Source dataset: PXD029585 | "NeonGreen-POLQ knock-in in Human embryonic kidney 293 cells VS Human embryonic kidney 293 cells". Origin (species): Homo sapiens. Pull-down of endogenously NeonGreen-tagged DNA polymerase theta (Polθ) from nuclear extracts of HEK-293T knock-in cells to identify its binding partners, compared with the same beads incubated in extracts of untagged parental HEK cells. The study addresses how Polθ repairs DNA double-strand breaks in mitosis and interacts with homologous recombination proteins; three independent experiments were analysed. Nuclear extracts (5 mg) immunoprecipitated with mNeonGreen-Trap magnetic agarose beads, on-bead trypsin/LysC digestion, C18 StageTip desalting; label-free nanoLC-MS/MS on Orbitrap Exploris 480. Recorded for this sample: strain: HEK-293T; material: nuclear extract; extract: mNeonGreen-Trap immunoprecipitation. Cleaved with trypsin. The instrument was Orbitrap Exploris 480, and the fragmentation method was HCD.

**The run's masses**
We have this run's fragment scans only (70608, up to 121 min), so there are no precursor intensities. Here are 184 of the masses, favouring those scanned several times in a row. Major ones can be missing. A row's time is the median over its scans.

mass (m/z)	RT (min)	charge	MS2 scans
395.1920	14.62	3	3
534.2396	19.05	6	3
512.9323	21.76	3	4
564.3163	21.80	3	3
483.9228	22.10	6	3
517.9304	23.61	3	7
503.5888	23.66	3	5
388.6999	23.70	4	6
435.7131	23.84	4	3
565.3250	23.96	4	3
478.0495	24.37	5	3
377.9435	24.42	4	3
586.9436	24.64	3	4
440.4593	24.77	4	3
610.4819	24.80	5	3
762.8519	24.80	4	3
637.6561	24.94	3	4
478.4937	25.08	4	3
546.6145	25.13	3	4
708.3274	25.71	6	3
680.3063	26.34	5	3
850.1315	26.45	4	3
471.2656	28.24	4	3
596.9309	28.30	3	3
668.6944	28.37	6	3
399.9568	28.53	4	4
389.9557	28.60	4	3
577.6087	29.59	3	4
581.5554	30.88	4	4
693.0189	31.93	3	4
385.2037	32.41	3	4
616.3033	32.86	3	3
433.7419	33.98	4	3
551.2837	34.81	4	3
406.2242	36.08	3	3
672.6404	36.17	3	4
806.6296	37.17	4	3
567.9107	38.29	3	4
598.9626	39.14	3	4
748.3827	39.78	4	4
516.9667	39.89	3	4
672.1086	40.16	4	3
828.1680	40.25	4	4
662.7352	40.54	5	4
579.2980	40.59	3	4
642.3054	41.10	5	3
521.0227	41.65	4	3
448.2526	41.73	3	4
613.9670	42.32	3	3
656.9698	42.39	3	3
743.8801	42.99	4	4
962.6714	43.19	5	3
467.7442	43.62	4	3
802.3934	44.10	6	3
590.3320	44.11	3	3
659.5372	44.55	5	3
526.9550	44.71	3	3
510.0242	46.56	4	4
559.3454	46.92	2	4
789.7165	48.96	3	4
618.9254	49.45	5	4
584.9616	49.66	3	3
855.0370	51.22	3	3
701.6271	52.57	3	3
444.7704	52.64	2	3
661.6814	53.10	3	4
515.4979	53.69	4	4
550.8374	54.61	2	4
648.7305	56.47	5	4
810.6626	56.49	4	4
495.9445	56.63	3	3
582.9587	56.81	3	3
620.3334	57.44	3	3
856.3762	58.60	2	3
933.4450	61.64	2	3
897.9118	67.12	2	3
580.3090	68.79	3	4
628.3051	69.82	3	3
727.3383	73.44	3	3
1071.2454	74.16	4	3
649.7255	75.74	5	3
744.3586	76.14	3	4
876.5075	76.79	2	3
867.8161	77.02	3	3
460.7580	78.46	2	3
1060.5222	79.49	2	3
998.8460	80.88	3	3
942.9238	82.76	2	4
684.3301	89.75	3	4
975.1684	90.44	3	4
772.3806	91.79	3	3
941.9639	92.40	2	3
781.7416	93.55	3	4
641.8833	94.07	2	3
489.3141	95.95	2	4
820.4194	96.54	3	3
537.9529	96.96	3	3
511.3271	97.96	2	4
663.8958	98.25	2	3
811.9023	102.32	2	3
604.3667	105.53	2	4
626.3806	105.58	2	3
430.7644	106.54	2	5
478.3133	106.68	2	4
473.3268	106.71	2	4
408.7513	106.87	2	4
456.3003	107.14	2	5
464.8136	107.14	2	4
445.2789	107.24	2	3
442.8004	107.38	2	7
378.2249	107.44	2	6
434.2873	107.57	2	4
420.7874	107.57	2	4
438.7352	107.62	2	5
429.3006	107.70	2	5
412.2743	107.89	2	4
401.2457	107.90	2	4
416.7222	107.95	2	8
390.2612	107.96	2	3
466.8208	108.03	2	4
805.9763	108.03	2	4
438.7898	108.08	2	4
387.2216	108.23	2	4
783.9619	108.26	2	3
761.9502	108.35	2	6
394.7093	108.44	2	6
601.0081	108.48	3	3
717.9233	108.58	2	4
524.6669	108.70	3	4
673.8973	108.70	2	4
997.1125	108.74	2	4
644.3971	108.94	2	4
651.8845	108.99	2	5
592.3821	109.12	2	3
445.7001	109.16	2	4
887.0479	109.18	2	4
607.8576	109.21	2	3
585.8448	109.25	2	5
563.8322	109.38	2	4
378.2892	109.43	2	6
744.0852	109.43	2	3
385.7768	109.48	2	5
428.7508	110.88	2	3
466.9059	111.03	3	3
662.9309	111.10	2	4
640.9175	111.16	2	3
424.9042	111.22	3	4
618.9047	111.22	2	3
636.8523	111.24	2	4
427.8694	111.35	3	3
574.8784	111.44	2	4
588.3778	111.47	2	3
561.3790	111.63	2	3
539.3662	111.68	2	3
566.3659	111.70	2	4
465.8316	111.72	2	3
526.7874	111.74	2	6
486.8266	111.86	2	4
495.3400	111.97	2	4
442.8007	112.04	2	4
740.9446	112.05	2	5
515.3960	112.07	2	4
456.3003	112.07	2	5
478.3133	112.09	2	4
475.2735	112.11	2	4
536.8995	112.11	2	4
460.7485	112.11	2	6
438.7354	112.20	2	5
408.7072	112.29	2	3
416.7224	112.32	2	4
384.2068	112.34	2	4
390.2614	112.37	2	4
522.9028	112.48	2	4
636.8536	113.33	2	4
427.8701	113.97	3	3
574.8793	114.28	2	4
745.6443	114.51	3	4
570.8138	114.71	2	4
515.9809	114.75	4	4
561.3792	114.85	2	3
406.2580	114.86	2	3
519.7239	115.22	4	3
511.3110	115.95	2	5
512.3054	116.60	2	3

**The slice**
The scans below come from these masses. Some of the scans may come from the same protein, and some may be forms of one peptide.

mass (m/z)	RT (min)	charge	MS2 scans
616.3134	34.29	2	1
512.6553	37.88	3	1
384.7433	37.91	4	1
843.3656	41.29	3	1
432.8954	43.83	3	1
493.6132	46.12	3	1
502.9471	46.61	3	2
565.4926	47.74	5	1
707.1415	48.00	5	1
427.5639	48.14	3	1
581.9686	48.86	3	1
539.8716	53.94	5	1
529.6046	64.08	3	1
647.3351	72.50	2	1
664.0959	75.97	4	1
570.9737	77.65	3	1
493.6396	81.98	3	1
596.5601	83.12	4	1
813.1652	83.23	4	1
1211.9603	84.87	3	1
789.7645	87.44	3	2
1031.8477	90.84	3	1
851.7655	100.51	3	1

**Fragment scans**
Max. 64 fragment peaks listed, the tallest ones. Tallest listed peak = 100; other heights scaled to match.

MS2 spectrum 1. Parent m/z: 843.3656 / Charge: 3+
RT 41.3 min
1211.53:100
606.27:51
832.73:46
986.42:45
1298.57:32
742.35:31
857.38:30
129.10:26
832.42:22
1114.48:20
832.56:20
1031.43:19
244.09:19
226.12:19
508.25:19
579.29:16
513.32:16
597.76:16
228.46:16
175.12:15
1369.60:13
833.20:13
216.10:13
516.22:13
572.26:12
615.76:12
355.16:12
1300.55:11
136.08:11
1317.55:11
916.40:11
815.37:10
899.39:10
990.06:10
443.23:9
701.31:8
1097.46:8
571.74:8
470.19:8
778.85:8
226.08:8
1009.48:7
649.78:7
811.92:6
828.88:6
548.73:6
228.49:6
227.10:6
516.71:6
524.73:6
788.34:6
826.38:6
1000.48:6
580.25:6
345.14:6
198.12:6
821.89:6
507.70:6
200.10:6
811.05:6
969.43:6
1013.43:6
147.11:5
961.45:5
Explained peaks:
- y1, 175.12
- y3^2, 226.12
- y4, 508.25
- y5, 579.29
- y6, 742.35
- y7, 857.38
- y8, 986.42
- y9, 1114.48
- y10, 1211.53
- y10^2, 606.27
- y11, 1298.57
- y11^2, 649.78
- y12, 1369.60
- b2, 244.09
- b4, 443.23
- b5, 572.26
- b6, 701.31
- b7, 815.37
- b8, 916.40
- b9, 1031.43
- b9^2, 516.22
- b10^2, 580.25
- b11^2, 615.76
- b12, 1317.55
- y9-17, 1097.46
- y9-18^2, 548.73
- y10-17^2, 597.76
- b2-18, 226.08
- b3-17, 355.16
- b9-18, 1013.43
- b9-17^2, 507.70
- b10-17^2, 571.74
- b12-17, 1300.55
- a2, 216.10
- QA internal, 200.10
- ENT internal, 345.14
- PQED internal, 470.19
- immonium Y, 136.08
ID: NEKAEENTDQASPQEDYAGFER
Probability: 99%
Not ruled out: none

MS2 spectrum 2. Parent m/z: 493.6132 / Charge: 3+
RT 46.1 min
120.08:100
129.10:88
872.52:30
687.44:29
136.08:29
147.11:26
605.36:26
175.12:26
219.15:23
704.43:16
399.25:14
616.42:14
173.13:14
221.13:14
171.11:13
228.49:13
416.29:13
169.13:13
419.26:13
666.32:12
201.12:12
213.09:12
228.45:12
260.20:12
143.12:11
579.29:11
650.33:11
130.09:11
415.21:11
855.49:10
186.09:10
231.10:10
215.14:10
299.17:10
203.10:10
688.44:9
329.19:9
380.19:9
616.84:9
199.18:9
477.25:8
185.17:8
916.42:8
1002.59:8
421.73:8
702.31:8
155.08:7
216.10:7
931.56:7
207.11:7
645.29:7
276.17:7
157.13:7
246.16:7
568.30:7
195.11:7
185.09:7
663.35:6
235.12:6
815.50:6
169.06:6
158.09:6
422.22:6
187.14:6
Explained peaks:
- y1, 147.11
- y4, 419.26
- y6, 605.36
- y7, 704.43
- y9, 931.56
- y10, 1002.59
- y12^2, 616.84
- y1-18, 129.10
- y1-17, 130.09
- b6-17, 645.29
- a2, 219.15
- ANL internal, 299.17
- immonium F, 120.08
ID: VFTEANLVSVGSKK
Probability: 99%
Not ruled out: none

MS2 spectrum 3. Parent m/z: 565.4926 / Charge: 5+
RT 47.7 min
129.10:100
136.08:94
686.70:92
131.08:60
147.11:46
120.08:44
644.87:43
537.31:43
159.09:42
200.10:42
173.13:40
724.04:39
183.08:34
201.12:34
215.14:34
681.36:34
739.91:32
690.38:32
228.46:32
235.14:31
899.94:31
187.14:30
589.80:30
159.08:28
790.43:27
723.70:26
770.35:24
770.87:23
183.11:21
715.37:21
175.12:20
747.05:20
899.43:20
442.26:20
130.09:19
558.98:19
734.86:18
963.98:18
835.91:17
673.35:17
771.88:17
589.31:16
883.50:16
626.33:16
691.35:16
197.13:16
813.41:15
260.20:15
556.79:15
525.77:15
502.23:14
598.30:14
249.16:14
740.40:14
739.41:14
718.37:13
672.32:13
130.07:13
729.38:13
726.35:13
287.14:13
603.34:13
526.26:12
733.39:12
Explained peaks:
- y1, 147.11
- y9^2, 598.30
- y10^2, 691.35
- y11^2, 734.86
- y14^2, 899.43
- y18^3, 747.05
- y20^3, 813.41
- b2, 159.08
- b3, 287.14
- y1-18, 129.10
- y1-17, 130.09
- y8-17^2, 525.77
- y9-18^2, 589.31
- y9-17^2, 589.80
- y11-17^2, 726.35
- a2, 131.08
- QSLL internal, 442.26
- immonium F, 120.08
- immonium W, 159.09
- y14^2 iso1, 899.94
ID: SAQVAQSLLKEEASWQQSHHQFRK
Probability: 90%
Not ruled out: none

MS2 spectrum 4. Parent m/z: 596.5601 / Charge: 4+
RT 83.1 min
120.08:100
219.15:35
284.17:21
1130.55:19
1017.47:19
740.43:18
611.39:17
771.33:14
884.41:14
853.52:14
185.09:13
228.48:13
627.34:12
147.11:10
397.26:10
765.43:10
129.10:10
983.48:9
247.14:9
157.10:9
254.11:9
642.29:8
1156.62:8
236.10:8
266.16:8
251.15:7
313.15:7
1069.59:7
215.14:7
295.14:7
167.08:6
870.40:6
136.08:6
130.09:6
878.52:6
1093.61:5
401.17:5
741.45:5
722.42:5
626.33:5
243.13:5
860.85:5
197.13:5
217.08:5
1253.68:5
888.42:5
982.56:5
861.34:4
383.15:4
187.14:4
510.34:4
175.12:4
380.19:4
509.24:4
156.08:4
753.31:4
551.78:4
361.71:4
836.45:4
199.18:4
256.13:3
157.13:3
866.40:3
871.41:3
Explained peaks:
- y1, 147.11
- y2, 284.17
- y3, 397.26
- y4, 510.34
- y5, 611.39
- y6, 740.43
- y7, 853.52
- y8, 982.56
- y9, 1069.59
- y10, 1156.62
- y11, 1253.68
- y11^2, 627.34
- b2, 247.14
- b5, 626.33
- b7, 888.42
- b8, 1017.47
- b8^2, 509.24
- b9, 1130.55
- y1-18, 129.10
- y1-17, 130.09
- y2-18, 266.16
- y6-18, 722.42
- y6-18^2, 361.71
- a2, 219.15
- PS-28 internal, 157.10
- PS-18 internal, 167.08
- PS internal, 185.09
- TI-28 internal, 187.14
- TI-18 internal, 197.13
- TI internal, 215.14
- SE internal, 217.08
- EL internal, 243.13
- LH internal, 251.15
- ELH internal, 380.19
- PSSE internal, 401.17
- immonium F, 120.08
ID: FVELHFDELPSSELETILHK
Probability: 99%
Not ruled out: none

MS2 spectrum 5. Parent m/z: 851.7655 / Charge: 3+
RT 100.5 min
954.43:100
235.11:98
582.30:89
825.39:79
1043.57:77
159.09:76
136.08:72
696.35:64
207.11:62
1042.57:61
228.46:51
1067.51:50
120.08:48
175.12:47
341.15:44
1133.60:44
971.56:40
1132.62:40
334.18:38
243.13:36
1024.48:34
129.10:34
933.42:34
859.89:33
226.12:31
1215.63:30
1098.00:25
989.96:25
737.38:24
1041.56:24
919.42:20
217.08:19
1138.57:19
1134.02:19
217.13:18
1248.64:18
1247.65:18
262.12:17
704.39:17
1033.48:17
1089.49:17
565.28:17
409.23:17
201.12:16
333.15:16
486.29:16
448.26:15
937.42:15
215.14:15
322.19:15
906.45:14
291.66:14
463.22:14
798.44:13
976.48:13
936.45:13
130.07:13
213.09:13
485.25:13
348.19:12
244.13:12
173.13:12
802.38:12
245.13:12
Explained peaks:
- y4, 448.26
- y9, 971.56
- y9^2, 486.29
- y11, 1215.63
- b2, 262.12
- b3, 333.15
- y1-18, 129.10
- immonium F, 120.08
- immonium Y, 136.08
- immonium W, 159.09
ID: FNAVEVNTYWIDEPDVLVMAVK as its M+1 isotope
Probability: 60%
Not ruled out: another sequence or form (confidence 40%)

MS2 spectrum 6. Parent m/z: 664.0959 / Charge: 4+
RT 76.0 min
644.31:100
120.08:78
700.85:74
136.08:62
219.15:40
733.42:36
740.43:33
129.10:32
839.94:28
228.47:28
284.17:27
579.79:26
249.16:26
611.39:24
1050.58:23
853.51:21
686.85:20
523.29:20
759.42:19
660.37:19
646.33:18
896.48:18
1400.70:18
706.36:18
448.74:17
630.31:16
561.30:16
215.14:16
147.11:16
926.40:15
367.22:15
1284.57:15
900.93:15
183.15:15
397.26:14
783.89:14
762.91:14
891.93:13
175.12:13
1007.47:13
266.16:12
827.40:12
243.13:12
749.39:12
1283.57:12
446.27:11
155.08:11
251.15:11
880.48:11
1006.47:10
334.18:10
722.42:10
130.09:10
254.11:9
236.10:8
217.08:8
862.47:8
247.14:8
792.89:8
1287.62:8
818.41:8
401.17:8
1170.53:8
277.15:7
Relative to scan 4, the neutral mass is about 270.14 Da heavier. Recurring here: that scan's y1, y2, y5, y6 and y7. Moved by the same mass, divided by the ion's charge: that scan's b5 to 896.48 (b7 here), b8 to 1287.62 (b10 here), b8^2 to 644.31 (b10^2 here), b9 to 1400.70 (b11 here).
Explained peaks:
- y1, 147.11
- y2, 284.17
- y5, 611.39
- y6, 740.43
- y7, 853.51
- b5, 646.33
- b6, 759.42
- b7, 896.48
- b7^2, 448.74
- b9^2, 579.79
- b10, 1287.62
- b10^2, 644.31
- b11, 1400.70
- b11^2, 700.85
- b13^2, 792.89
- b15^2, 900.93
- y1-18, 129.10
- y1-17, 130.09
- y2-18, 266.16
- y6-18, 722.42
- b13-18^2, 783.89
- b14-18^2, 827.40
- b15-18^2, 891.93
- TI internal, 215.14
- SE internal, 217.08
- FV-28 internal, 219.15
- EL internal, 243.13
- FV internal, 247.14
- LH internal, 251.15
- PSSE internal, 401.17
- immonium F, 120.08
ID: NRFVELHFDELPSSELETILHK
Probability: 99%
Not ruled out: none

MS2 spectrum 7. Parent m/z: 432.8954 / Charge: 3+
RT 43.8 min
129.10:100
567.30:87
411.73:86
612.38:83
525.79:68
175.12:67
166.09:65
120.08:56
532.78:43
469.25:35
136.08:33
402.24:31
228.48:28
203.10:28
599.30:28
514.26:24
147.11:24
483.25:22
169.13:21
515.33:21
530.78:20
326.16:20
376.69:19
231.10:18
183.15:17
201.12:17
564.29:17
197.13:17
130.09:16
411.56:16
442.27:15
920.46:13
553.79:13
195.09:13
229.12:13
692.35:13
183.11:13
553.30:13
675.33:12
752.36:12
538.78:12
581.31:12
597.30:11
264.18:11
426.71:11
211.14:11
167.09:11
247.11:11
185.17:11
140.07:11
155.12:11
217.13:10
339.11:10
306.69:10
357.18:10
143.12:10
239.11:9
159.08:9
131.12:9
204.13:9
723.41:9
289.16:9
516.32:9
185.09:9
Explained peaks:
- y1, 175.12
- y4, 581.31
- y6^2, 411.73
- y7^2, 469.25
- y8^2, 525.79
- y9^2, 599.30
- b2, 247.11
- y4-17, 564.29
- y5-17, 692.35
- y7-17, 920.46
- y9-64^2, 567.30
- b2-64, 183.11
- p-64^3, 411.56
- DLQ internal, 357.18
- immonium Y, 136.08
ID: VM(ox)LDLQSYRR
Probability: 99%
Not ruled out: none

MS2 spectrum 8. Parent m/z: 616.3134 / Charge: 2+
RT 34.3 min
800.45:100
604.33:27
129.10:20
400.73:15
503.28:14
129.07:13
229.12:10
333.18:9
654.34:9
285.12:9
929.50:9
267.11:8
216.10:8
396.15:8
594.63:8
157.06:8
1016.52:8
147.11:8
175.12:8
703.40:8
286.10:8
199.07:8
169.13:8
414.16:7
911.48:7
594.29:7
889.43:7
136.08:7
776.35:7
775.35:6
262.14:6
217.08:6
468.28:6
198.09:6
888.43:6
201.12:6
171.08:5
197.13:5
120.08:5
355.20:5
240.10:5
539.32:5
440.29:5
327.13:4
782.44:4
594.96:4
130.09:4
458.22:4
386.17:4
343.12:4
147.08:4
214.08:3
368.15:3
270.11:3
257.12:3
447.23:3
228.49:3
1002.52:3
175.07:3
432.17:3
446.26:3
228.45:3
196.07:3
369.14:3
Explained peaks: nothing assigned
ID: none found

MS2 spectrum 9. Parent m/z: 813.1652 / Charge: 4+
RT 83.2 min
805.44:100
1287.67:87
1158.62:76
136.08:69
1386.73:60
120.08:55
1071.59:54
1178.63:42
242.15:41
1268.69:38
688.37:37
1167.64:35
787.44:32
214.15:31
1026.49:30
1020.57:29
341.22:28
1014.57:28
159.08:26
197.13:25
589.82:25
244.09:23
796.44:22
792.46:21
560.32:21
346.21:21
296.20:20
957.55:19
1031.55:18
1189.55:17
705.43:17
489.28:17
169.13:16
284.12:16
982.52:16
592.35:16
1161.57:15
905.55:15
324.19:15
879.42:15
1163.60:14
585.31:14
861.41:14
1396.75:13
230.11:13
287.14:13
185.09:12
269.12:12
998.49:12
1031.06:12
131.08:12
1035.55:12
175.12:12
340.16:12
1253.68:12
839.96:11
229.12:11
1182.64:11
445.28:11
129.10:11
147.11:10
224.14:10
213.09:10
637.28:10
Explained peaks:
- y1, 175.12
- y8, 982.52
- y10, 1182.64
- y11, 1253.68
- y14^2, 796.44
- y15^2, 839.96
- y15^3, 560.32
- y19^2, 1031.06
- b7, 879.42
- b8, 1026.49
- b9, 1189.55
- y14-18^2, 787.44
- b7-18, 861.41
- a8, 998.49
- a9, 1161.57
- PDA internal, 284.12
- immonium F, 120.08
- immonium Y, 136.08
- y19^2 iso1, 1031.55
ID: RLSEEYTFYPDAVSPLQASILQLQHGMR
Probability: 90%
Not ruled out: none
Looks chimeric with: SAAGATFDLSLFVAQK, charge 2, m/z 813.43; its peaks: y1 147.11, b2 159.08, b3 230.11, b4 287.14, y3 346.21, y4 445.28, y5 592.35, y6 705.43, y7 792.46, y8 905.55, y9 1020.57, y10 1167.64, y11 1268.69, y13 1396.75

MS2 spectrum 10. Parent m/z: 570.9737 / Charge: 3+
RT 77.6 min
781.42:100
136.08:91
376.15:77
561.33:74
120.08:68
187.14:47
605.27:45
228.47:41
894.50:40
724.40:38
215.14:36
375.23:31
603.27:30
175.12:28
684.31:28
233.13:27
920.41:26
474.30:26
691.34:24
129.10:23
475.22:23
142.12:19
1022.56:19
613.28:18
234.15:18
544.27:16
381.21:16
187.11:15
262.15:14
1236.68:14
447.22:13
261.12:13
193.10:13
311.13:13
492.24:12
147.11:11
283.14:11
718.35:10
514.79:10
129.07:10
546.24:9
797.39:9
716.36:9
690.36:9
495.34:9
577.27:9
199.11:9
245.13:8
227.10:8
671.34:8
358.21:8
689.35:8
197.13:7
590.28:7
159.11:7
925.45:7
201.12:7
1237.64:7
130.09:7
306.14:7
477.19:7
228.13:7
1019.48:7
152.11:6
Explained peaks:
- y1, 175.12
- y2, 262.15
- y3, 375.23
- y4, 474.30
- y5, 561.33
- y6, 724.40
- y7, 781.42
- y8, 894.50
- y9, 1022.56
- b2, 215.14
- b5, 590.28
- b6, 689.35
- y2-17, 245.13
- y3-17, 358.21
- b2-18, 197.13
- b6-18, 671.34
- a2, 187.14
- SV-28 internal, 159.11
- SV internal, 187.11
- TP internal, 199.11
- LS internal, 201.12
- VQ internal, 228.13
- PY-28 internal, 233.13
- PY internal, 261.12
- PYD internal, 376.15
- PYDV internal, 475.22
- TPYD internal, 477.19
- PYDVQ internal, 603.27
- PYDVQL internal, 716.36
- immonium Y, 136.08
ID: ITPYDVQLGYSVLSR
Probability: 99%
Not ruled out: none

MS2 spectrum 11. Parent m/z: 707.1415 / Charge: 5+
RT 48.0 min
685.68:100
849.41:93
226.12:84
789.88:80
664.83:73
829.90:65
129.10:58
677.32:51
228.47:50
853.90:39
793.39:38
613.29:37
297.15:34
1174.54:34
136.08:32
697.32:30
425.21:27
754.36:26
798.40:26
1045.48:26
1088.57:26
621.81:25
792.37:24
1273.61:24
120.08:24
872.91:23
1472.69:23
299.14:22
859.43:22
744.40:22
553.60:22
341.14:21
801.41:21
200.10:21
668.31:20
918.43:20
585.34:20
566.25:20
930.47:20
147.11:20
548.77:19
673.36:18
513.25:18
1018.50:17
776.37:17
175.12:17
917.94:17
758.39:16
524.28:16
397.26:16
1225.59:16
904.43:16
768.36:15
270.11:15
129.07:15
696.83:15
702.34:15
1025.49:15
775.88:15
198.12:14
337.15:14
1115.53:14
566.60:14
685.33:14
Explained peaks:
- y1, 147.11
- y3, 397.26
- y5, 673.36
- y6, 744.40
- y7, 859.43
- y8, 930.47
- y9, 1045.48
- y10, 1174.54
- y11, 1273.61
- y11^3, 425.21
- y13, 1472.69
- y15^2, 849.41
- y15^3, 566.60
- b5, 585.34
- b7, 801.41
- b9, 1025.49
- b9^2, 513.25
- b10^2, 548.77
- b11, 1225.59
- b11^2, 613.29
- b12^2, 677.32
- b14^2, 754.36
- b15^2, 789.88
- b16^2, 853.90
- b17^2, 917.94
- y1-18, 129.10
- y14-17^2, 792.37
- y16-18^2, 904.43
- b12-18^2, 668.31
- b13-18^2, 696.83
- b13-17^2, 697.32
- QP-28 internal, 198.12
- AQ internal, 200.10
- QP internal, 226.12
- PAQ internal, 297.15
- PQAQV internal, 524.28
- immonium F, 120.08
ID: LRTVDTDSHAEQGPAQQPQAQVEDADAFEHIK
Probability: 99%
Not ruled out: none

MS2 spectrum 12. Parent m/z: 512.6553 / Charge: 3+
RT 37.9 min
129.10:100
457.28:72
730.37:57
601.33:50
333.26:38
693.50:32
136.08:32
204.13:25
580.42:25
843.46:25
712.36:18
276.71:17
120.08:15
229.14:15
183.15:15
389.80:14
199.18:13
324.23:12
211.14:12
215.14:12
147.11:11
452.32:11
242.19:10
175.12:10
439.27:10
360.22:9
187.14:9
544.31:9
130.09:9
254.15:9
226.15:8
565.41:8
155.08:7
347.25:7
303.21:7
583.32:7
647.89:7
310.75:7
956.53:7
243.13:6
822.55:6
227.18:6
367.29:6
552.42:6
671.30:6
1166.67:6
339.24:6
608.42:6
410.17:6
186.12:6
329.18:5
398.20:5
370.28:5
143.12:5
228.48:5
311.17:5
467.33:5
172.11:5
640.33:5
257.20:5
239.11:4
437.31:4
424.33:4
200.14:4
Explained peaks:
- y1, 147.11
- y2, 204.13
- y4, 360.22
- y5, 457.28
- y5^2, 229.14
- y6, 544.31
- y7, 601.33
- y8, 730.37
- y9, 843.46
- y10, 956.53
- y12, 1166.67
- y13^2, 647.89
- b2, 242.19
- b3, 370.28
- b4, 467.33
- b5, 580.42
- b6, 693.50
- b6^2, 347.25
- y1-18, 129.10
- y1-17, 130.09
- y2-18, 186.12
- y7-18, 583.32
- y8-18, 712.36
- a5, 552.42
- PG internal, 155.08
- PI-28 internal, 183.15
- IL-28 internal, 199.18
- PI internal, 211.14
- LE-28 internal, 215.14
- KP internal, 226.15
- IL internal, 227.18
- LE internal, 243.13
- PGV internal, 254.15
- KK internal, 257.20
- PGVG internal, 311.17
- PIL internal, 324.23
- KPI internal, 339.24
- PILL internal, 437.31
- KPIL internal, 452.32
ID: LKKPILLEGSPGVGK
Probability: 99%
Not ruled out: none

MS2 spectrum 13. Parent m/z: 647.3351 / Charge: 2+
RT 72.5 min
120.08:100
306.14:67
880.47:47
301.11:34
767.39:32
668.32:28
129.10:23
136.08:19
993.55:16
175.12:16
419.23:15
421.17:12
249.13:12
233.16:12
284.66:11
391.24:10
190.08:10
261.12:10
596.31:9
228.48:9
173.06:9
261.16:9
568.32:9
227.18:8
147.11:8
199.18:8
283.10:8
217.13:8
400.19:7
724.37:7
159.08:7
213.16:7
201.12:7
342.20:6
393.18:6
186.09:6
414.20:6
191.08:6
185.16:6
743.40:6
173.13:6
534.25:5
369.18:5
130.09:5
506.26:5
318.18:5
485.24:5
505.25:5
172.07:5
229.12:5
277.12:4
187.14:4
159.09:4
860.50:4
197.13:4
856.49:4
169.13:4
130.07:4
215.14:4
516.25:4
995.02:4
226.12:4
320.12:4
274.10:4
Explained peaks:
- y1, 175.12
- y4, 505.25
- y5, 668.32
- y6, 767.39
- y7, 880.47
- y8, 993.55
- b2, 173.06
- b3, 301.11
- b4, 414.20
- b3-18, 283.10
- immonium Y, 136.08
ID: DGQILVYCLNR
Probability: 99%
Not ruled out: none

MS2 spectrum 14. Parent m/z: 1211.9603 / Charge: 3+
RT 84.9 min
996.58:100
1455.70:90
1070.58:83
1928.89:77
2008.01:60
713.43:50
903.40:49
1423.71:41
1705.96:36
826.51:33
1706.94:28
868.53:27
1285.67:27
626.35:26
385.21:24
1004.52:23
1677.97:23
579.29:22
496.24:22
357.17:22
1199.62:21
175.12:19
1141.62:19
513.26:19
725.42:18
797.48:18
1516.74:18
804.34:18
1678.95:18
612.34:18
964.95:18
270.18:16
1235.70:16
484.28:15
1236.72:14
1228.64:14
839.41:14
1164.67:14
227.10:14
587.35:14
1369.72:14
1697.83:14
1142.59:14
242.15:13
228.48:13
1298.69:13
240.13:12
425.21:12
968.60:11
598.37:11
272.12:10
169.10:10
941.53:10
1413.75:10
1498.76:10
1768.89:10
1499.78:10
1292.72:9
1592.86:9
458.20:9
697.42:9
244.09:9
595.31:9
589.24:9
Explained peaks: nothing assigned
ID: no confident match

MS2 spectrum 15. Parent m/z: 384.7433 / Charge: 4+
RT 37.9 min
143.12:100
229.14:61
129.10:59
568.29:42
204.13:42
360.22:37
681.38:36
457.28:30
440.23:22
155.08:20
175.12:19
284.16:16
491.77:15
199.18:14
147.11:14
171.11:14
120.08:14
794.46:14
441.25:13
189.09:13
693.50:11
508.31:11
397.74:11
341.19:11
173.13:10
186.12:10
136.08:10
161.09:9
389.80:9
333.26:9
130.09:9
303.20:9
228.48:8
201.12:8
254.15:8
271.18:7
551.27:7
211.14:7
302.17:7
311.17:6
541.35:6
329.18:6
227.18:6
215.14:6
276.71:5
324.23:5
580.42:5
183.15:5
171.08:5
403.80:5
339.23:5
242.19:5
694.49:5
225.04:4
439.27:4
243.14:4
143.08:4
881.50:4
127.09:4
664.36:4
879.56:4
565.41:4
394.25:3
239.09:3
The same neutral mass as scan 12, in a different charge state and at about the same time. Shared peaks include scan 12's b2, b5, b6, y1, y2, y4, y5 and y5^2.
Explained peaks:
- y1, 147.11
- y2, 204.13
- y3, 303.20
- y4, 360.22
- y5, 457.28
- y5^2, 229.14
- b2, 242.19
- b5, 580.42
- b6, 693.50
- b7^2, 403.80
- y1-18, 129.10
- y1-17, 130.09
- y2-18, 186.12
- PGV internal, 254.15
- PGVG internal, 311.17
- PIL internal, 324.23
ID: LKKPILLEGSPGVGK
Probability: 99%
Not ruled out: none
Looks chimeric with: GITSLIQHQR, charge 3, m/z 384.89; its peaks: b2 171.11, y1 175.12, y3 440.23, y4 568.29, y5 681.38, y6 794.46

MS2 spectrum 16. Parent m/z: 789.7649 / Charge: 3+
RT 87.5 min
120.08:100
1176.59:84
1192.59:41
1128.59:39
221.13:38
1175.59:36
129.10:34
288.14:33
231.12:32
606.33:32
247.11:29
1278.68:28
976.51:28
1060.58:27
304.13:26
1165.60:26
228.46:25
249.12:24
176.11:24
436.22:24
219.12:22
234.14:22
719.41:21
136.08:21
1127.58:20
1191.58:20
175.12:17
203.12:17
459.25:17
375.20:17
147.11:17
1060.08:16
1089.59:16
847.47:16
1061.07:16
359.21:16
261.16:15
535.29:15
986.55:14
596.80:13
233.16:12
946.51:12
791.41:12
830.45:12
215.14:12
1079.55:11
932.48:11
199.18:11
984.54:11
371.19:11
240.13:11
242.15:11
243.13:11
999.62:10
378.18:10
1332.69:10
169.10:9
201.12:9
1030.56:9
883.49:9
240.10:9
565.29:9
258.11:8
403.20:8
Explained peaks:
- y1, 147.11
- y2, 234.14
- y4, 436.22
- y5, 535.29
- y6, 606.33
- y7, 719.41
- y8, 847.47
- y9, 976.51
- y10, 1089.59
- y19^2, 986.55
- y20^2, 1060.08
- b2, 249.12
- b11, 1165.60
- b12, 1278.68
- y1-18, 129.10
- b2-18, 231.12
- b3-18, 378.18
- a2, 221.13
- IEQ internal, 371.19
- immonium F, 120.08
- y20^2 iso1, 1060.58
ID: FTFAATRPSSVLIEQLAVCVSK
Probability: 99%
Not ruled out: none

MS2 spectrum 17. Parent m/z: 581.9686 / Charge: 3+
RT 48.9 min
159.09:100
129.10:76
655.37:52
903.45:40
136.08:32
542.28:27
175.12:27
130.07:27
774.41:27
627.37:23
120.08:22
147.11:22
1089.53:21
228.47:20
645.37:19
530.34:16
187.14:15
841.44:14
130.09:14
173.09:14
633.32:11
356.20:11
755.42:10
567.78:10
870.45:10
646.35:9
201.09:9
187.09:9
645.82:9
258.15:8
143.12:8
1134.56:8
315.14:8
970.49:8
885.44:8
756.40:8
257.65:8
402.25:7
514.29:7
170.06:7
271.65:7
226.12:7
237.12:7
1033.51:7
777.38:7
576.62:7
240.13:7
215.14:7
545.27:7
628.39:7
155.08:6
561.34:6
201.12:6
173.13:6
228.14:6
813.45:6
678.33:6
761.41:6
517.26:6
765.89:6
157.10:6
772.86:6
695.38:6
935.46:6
Explained peaks:
- y1, 175.12
- y3, 402.25
- y4, 530.34
- y5, 645.37
- y6, 774.41
- y7, 903.45
- y8, 1089.53
- y8^2, 545.27
- b3, 356.20
- b4, 542.28
- b4^2, 271.65
- b5, 655.37
- b6, 841.44
- b7, 970.49
- y6-18, 756.40
- y7-18, 885.44
- a4, 514.29
- a5, 627.37
- a6, 813.45
- NL internal, 228.14
- immonium W, 159.09
ID: RQAWLWEEDKNLR
Probability: 99%
Not ruled out: none

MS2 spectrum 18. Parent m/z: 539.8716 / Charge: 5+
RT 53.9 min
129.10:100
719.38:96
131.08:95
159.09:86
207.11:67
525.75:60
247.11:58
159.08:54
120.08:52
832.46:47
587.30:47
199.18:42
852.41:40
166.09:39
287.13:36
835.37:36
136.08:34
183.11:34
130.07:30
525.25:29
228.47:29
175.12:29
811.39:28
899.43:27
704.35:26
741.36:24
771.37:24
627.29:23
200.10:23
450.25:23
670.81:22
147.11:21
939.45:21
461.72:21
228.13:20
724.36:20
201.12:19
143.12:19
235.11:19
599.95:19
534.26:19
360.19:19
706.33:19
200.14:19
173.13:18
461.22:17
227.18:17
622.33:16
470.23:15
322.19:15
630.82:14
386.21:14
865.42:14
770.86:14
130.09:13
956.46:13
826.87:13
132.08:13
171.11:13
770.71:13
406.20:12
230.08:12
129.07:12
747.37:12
Relative to scan 3, this peptide measures about 128.11 Da lighter. The peaks in common include that scan's b2 and b3. Moved by the same mass, divided by the ion's charge: scan 3's y9^2 to 534.26 (y8^2 here), y10^2 to 627.29 (y9^2 here), y11^2 to 670.81 (y10^2 here), y14^2 to 835.37 (y13^2 here), y18^3 to 704.35 (y17^3 here).
Explained peaks:
- y1, 175.12
- y2, 322.19
- y3, 450.25
- y4, 587.30
- y5, 724.36
- y6, 811.39
- y6^2, 406.20
- y7, 939.45
- y7^2, 470.23
- y8^2, 534.26
- y9^2, 627.29
- y10^2, 670.81
- y11^2, 706.33
- y12^2, 770.86
- y13^2, 835.37
- y14^2, 899.43
- y14^3, 599.95
- y17^3, 704.35
- y19^3, 770.71
- b2, 159.08
- b3, 287.13
- b4, 386.21
- y7-18^2, 461.22
- y7-17^2, 461.72
- y8-18^2, 525.25
- y8-17^2, 525.75
- y13-17^2, 826.87
- a2, 131.08
- VA-28 internal, 143.12
- VA internal, 171.11
- SL-28 internal, 173.13
- SL-18 internal, 183.11
- LL-28 internal, 199.18
- AQ internal, 200.10
- QV-28 internal, 200.14
- SL internal, 201.12
- LL internal, 227.18
- QV internal, 228.13
- immonium F, 120.08
- immonium W, 159.09
- y12^2 iso1, 771.37
ID: SAQVAQSLLKEEASWQQSHHQFR
Probability: 99%
Not ruled out: none

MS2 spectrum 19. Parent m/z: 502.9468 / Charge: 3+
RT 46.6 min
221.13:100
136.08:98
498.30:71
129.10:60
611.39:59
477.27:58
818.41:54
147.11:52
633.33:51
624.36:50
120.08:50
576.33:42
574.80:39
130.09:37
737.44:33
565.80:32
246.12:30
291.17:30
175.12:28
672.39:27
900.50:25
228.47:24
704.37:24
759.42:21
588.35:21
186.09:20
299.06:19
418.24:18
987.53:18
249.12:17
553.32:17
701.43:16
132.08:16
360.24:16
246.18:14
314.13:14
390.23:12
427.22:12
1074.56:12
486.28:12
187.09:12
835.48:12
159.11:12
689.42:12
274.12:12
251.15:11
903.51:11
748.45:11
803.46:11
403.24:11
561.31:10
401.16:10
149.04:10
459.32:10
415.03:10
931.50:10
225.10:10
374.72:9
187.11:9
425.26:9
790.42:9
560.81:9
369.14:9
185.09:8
Explained peaks:
- y1, 147.11
- y3, 291.17
- y4, 390.23
- y5, 477.27
- y6, 576.33
- y7, 689.42
- y8, 803.46
- b3, 403.24
- b5, 633.33
- b6, 704.37
- b7, 818.41
- b8, 931.50
- y1-18, 129.10
- y1-17, 130.09
- y4-17^2, 187.11
- y7-17, 672.39
- b2-17^2, 120.08
- b4-18, 486.28
- a7, 790.42
- a8, 903.51
ID: RVFTEANLVSVGSK
Probability: 99%
Not ruled out: none

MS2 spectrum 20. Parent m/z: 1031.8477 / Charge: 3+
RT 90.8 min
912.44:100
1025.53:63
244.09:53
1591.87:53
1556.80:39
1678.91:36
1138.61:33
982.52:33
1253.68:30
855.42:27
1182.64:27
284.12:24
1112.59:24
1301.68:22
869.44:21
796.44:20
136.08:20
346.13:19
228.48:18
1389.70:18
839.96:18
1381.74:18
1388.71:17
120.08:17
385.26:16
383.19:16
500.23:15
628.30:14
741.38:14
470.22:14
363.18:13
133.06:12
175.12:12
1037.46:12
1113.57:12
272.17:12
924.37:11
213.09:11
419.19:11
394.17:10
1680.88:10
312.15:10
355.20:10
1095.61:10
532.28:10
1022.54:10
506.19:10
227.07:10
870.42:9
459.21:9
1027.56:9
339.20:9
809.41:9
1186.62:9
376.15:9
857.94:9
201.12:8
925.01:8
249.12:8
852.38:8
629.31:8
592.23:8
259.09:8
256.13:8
Relative to scan 9, this peptide measures about 156.11 Da lighter. Recurring here: that scan's y1, y8, y10, y11, y14^2 and y15^2.
Explained peaks:
- y1, 175.12
- y3, 363.18
- y4, 500.23
- y5, 628.30
- y6, 741.38
- y7, 869.44
- y8, 982.52
- y9, 1095.61
- y10, 1182.64
- y11, 1253.68
- y12, 1381.74
- y14, 1591.87
- y14^2, 796.44
- y15, 1678.91
- y15^2, 839.96
- y17^2, 925.01
- y20^2, 1112.59
- b2, 201.12
- b4, 459.21
- y19-17^2, 1022.54
- b3-18, 312.15
- b7-18, 852.38
- PDA internal, 284.12
- PLQ internal, 339.20
- SEE internal, 346.13
- AVSP internal, 355.20
- YPD internal, 376.15
- PDAV internal, 383.19
- PDAVS internal, 470.22
- immonium F, 120.08
- immonium Y, 136.08
ID: LSEEYTFYPDAVSPLQASILQLQHGMR
Probability: 99%
Not ruled out: none

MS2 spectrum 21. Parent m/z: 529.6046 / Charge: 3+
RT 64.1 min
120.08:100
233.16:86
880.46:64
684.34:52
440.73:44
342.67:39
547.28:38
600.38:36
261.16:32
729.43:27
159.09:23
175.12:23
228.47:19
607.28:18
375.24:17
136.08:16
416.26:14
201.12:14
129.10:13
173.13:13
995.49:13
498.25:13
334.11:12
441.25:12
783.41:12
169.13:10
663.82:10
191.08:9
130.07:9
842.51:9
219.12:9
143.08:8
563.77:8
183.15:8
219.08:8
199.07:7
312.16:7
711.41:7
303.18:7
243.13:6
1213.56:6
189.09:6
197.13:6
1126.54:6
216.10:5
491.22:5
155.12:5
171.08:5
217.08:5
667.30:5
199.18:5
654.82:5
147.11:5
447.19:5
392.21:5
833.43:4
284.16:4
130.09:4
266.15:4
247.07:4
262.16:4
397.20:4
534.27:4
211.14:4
Explained peaks:
- y1, 175.12
- y3, 375.24
- y5, 547.28
- y6, 684.34
- y6^2, 342.67
- y7, 783.41
- y7^2, 392.21
- y8, 880.46
- y8^2, 440.73
- y9, 995.49
- y9^2, 498.25
- y10, 1126.54
- y10^2, 563.77
- y11, 1213.56
- y11^2, 607.28
- y12^2, 663.82
- b2, 261.16
- y12-18^2, 654.82
- a2, 233.16
- PV-28 internal, 169.13
- LS-28 internal, 173.13
- SM-28 internal, 191.08
- PV internal, 197.13
- LS internal, 201.12
- SM internal, 219.08
- MD internal, 247.07
- DPV internal, 312.16
- SMD internal, 334.11
- LSMD internal, 447.19
- immonium F, 120.08
ID: LFLSMDPVHGDISR
Probability: 99%
Not ruled out: none
Looks chimeric with: ESLEALLQR, charge 2, m/z 529.79; its peaks: b2 217.08, y2 303.18, y3 416.26, y5 600.38, y6 729.43, y7 842.51

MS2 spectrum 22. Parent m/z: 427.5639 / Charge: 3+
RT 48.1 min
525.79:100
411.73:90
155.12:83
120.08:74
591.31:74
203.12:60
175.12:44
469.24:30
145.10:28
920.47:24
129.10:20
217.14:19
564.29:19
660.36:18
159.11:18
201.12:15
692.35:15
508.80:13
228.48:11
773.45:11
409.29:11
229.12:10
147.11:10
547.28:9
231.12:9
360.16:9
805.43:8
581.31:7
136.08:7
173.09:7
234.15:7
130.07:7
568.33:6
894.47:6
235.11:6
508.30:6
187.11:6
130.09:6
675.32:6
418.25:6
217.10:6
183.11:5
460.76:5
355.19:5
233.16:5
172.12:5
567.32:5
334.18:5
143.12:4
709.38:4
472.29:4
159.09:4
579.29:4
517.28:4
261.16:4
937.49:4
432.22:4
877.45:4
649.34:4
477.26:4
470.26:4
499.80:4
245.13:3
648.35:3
Compared with scan 7, the neutral mass is about 15.99 Da lighter. Shared peaks include that scan's y1, y4, y6^2, y7^2 and y8^2. Shifted by that mass, divided by the ion's charge: that scan's b2 to 231.12, y9^2 to 591.31.
Explained peaks:
- y1, 175.12
- y4, 581.31
- y5, 709.38
- y5^2, 355.19
- y6^2, 411.73
- y7, 937.49
- y7^2, 469.24
- y8^2, 525.79
- y9^2, 591.31
- b2, 231.12
- y3-17, 477.26
- y4-17, 564.29
- y5-17, 692.35
- y6-17, 805.43
- y8-17^2, 517.28
- a2, 203.12
- LD-28 internal, 201.12
- ML-28 internal, 217.14
- LD internal, 229.12
- ML internal, 245.13
- MLD internal, 360.16
- LDLQ internal, 470.26
- immonium Y, 136.08
ID: VMLDLQSYRR
Probability: 99%
Not ruled out: none

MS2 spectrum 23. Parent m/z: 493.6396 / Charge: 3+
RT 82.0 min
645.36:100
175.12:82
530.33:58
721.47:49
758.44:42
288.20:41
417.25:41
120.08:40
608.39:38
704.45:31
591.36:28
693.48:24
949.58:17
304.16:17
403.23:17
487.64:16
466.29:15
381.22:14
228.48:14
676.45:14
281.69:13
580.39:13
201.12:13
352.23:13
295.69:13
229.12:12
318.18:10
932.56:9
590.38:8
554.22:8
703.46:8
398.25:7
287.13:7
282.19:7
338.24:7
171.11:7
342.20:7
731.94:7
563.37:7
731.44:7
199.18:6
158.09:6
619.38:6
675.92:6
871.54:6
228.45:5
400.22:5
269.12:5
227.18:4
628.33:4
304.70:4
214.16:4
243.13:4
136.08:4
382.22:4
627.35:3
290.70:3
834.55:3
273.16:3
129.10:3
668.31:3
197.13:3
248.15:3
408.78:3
Explained peaks:
- y1, 175.12
- y2, 304.16
- y3, 417.25
- y4, 530.33
- y5, 645.36
- y6, 758.44
- y10^2, 619.38
- y11^2, 675.92
- b3, 398.25
- b4^2, 248.15
- b5, 608.39
- b5^2, 304.70
- b6, 721.47
- b7, 834.55
- b8, 949.58
- y1-17, 158.09
- y2-17, 287.13
- y3-17, 400.22
- y5-18, 627.35
- y5-17, 628.33
- b3-17, 381.22
- b5-18, 590.38
- b5-17, 591.36
- b5-18^2, 295.69
- b6-18, 703.46
- b6-17, 704.45
- b6-18^2, 352.23
- b7-18^2, 408.78
- b8-17, 932.56
- b8-18^2, 466.29
- a2, 214.16
- a5, 580.39
- a6, 693.48
- p-18^3, 487.64
- LL-28 internal, 199.18
- LD-28 internal, 201.12
- LL internal, 227.18
- LD internal, 229.12
- LE internal, 243.13
- LLD internal, 342.20
ID: QLRPLLLDLLER
Probability: 99%
Not ruled out: none

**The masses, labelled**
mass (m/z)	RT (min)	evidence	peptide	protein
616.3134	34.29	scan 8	unknown	-
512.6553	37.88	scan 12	LKKPILLEGSPGVGK	MDN1
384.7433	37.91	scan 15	LKKPILLEGSPGVGK	MDN1
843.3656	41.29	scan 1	NEKAEENTDQASPQEDYAGFER	MDN1
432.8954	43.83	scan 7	VM(ox)LDLQSYRR	MDN1
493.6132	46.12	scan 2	VFTEANLVSVGSKK	MDN1
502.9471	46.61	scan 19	RVFTEANLVSVGSK	MDN1
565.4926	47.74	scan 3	SAQVAQSLLKEEASWQQSHHQFRK	MDN1
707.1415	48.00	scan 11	LRTVDTDSHAEQGPAQQPQAQVEDADAFEHIK	MDN1
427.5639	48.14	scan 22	VMLDLQSYRR	MDN1
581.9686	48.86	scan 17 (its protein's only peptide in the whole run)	RQAWLWEEDKNLR	TERF1 (rests on one peptide)
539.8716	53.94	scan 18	SAQVAQSLLKEEASWQQSHHQFR	MDN1
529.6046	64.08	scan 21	LFLSMDPVHGDISR	MDN1
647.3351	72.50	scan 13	DGQILVYCLNR	MDN1
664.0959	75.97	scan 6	NRFVELHFDELPSSELETILHK	MDN1
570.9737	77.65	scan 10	ITPYDVQLGYSVLSR	MDN1
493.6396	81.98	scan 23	QLRPLLLDLLER	MDN1
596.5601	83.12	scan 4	FVELHFDELPSSELETILHK	MDN1
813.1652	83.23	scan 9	RLSEEYTFYPDAVSPLQASILQLQHGMR	MDN1
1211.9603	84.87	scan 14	unknown	-
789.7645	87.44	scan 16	FTFAATRPSSVLIEQLAVCVSK	MDN1
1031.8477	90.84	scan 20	LSEEYTFYPDAVSPLQASILQLQHGMR	MDN1
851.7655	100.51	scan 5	FNAVEVNTYWIDEPDVLVMAVK as its M+1 isotope (uncertain)	MDN1, if the peptide is right

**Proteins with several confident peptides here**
- Scans 1, 2, 3, 4, 6, 7, 9, 10, 11, 12, 13, 15, 16, 18, 19, 20, 21, 22 and 23: 17 peptides of Midasin (MDN1, Q9NU22). These scans cover residues 64-75, 648-669, 1213-1234, 1249-1258, 1745-1759, 2013-2027, 2288-2301, 2457-2467, 2643-2657, 3361-3412, 4527-4548 and 5121-5152 of its 5596 residues. Scan 5 may belong here too.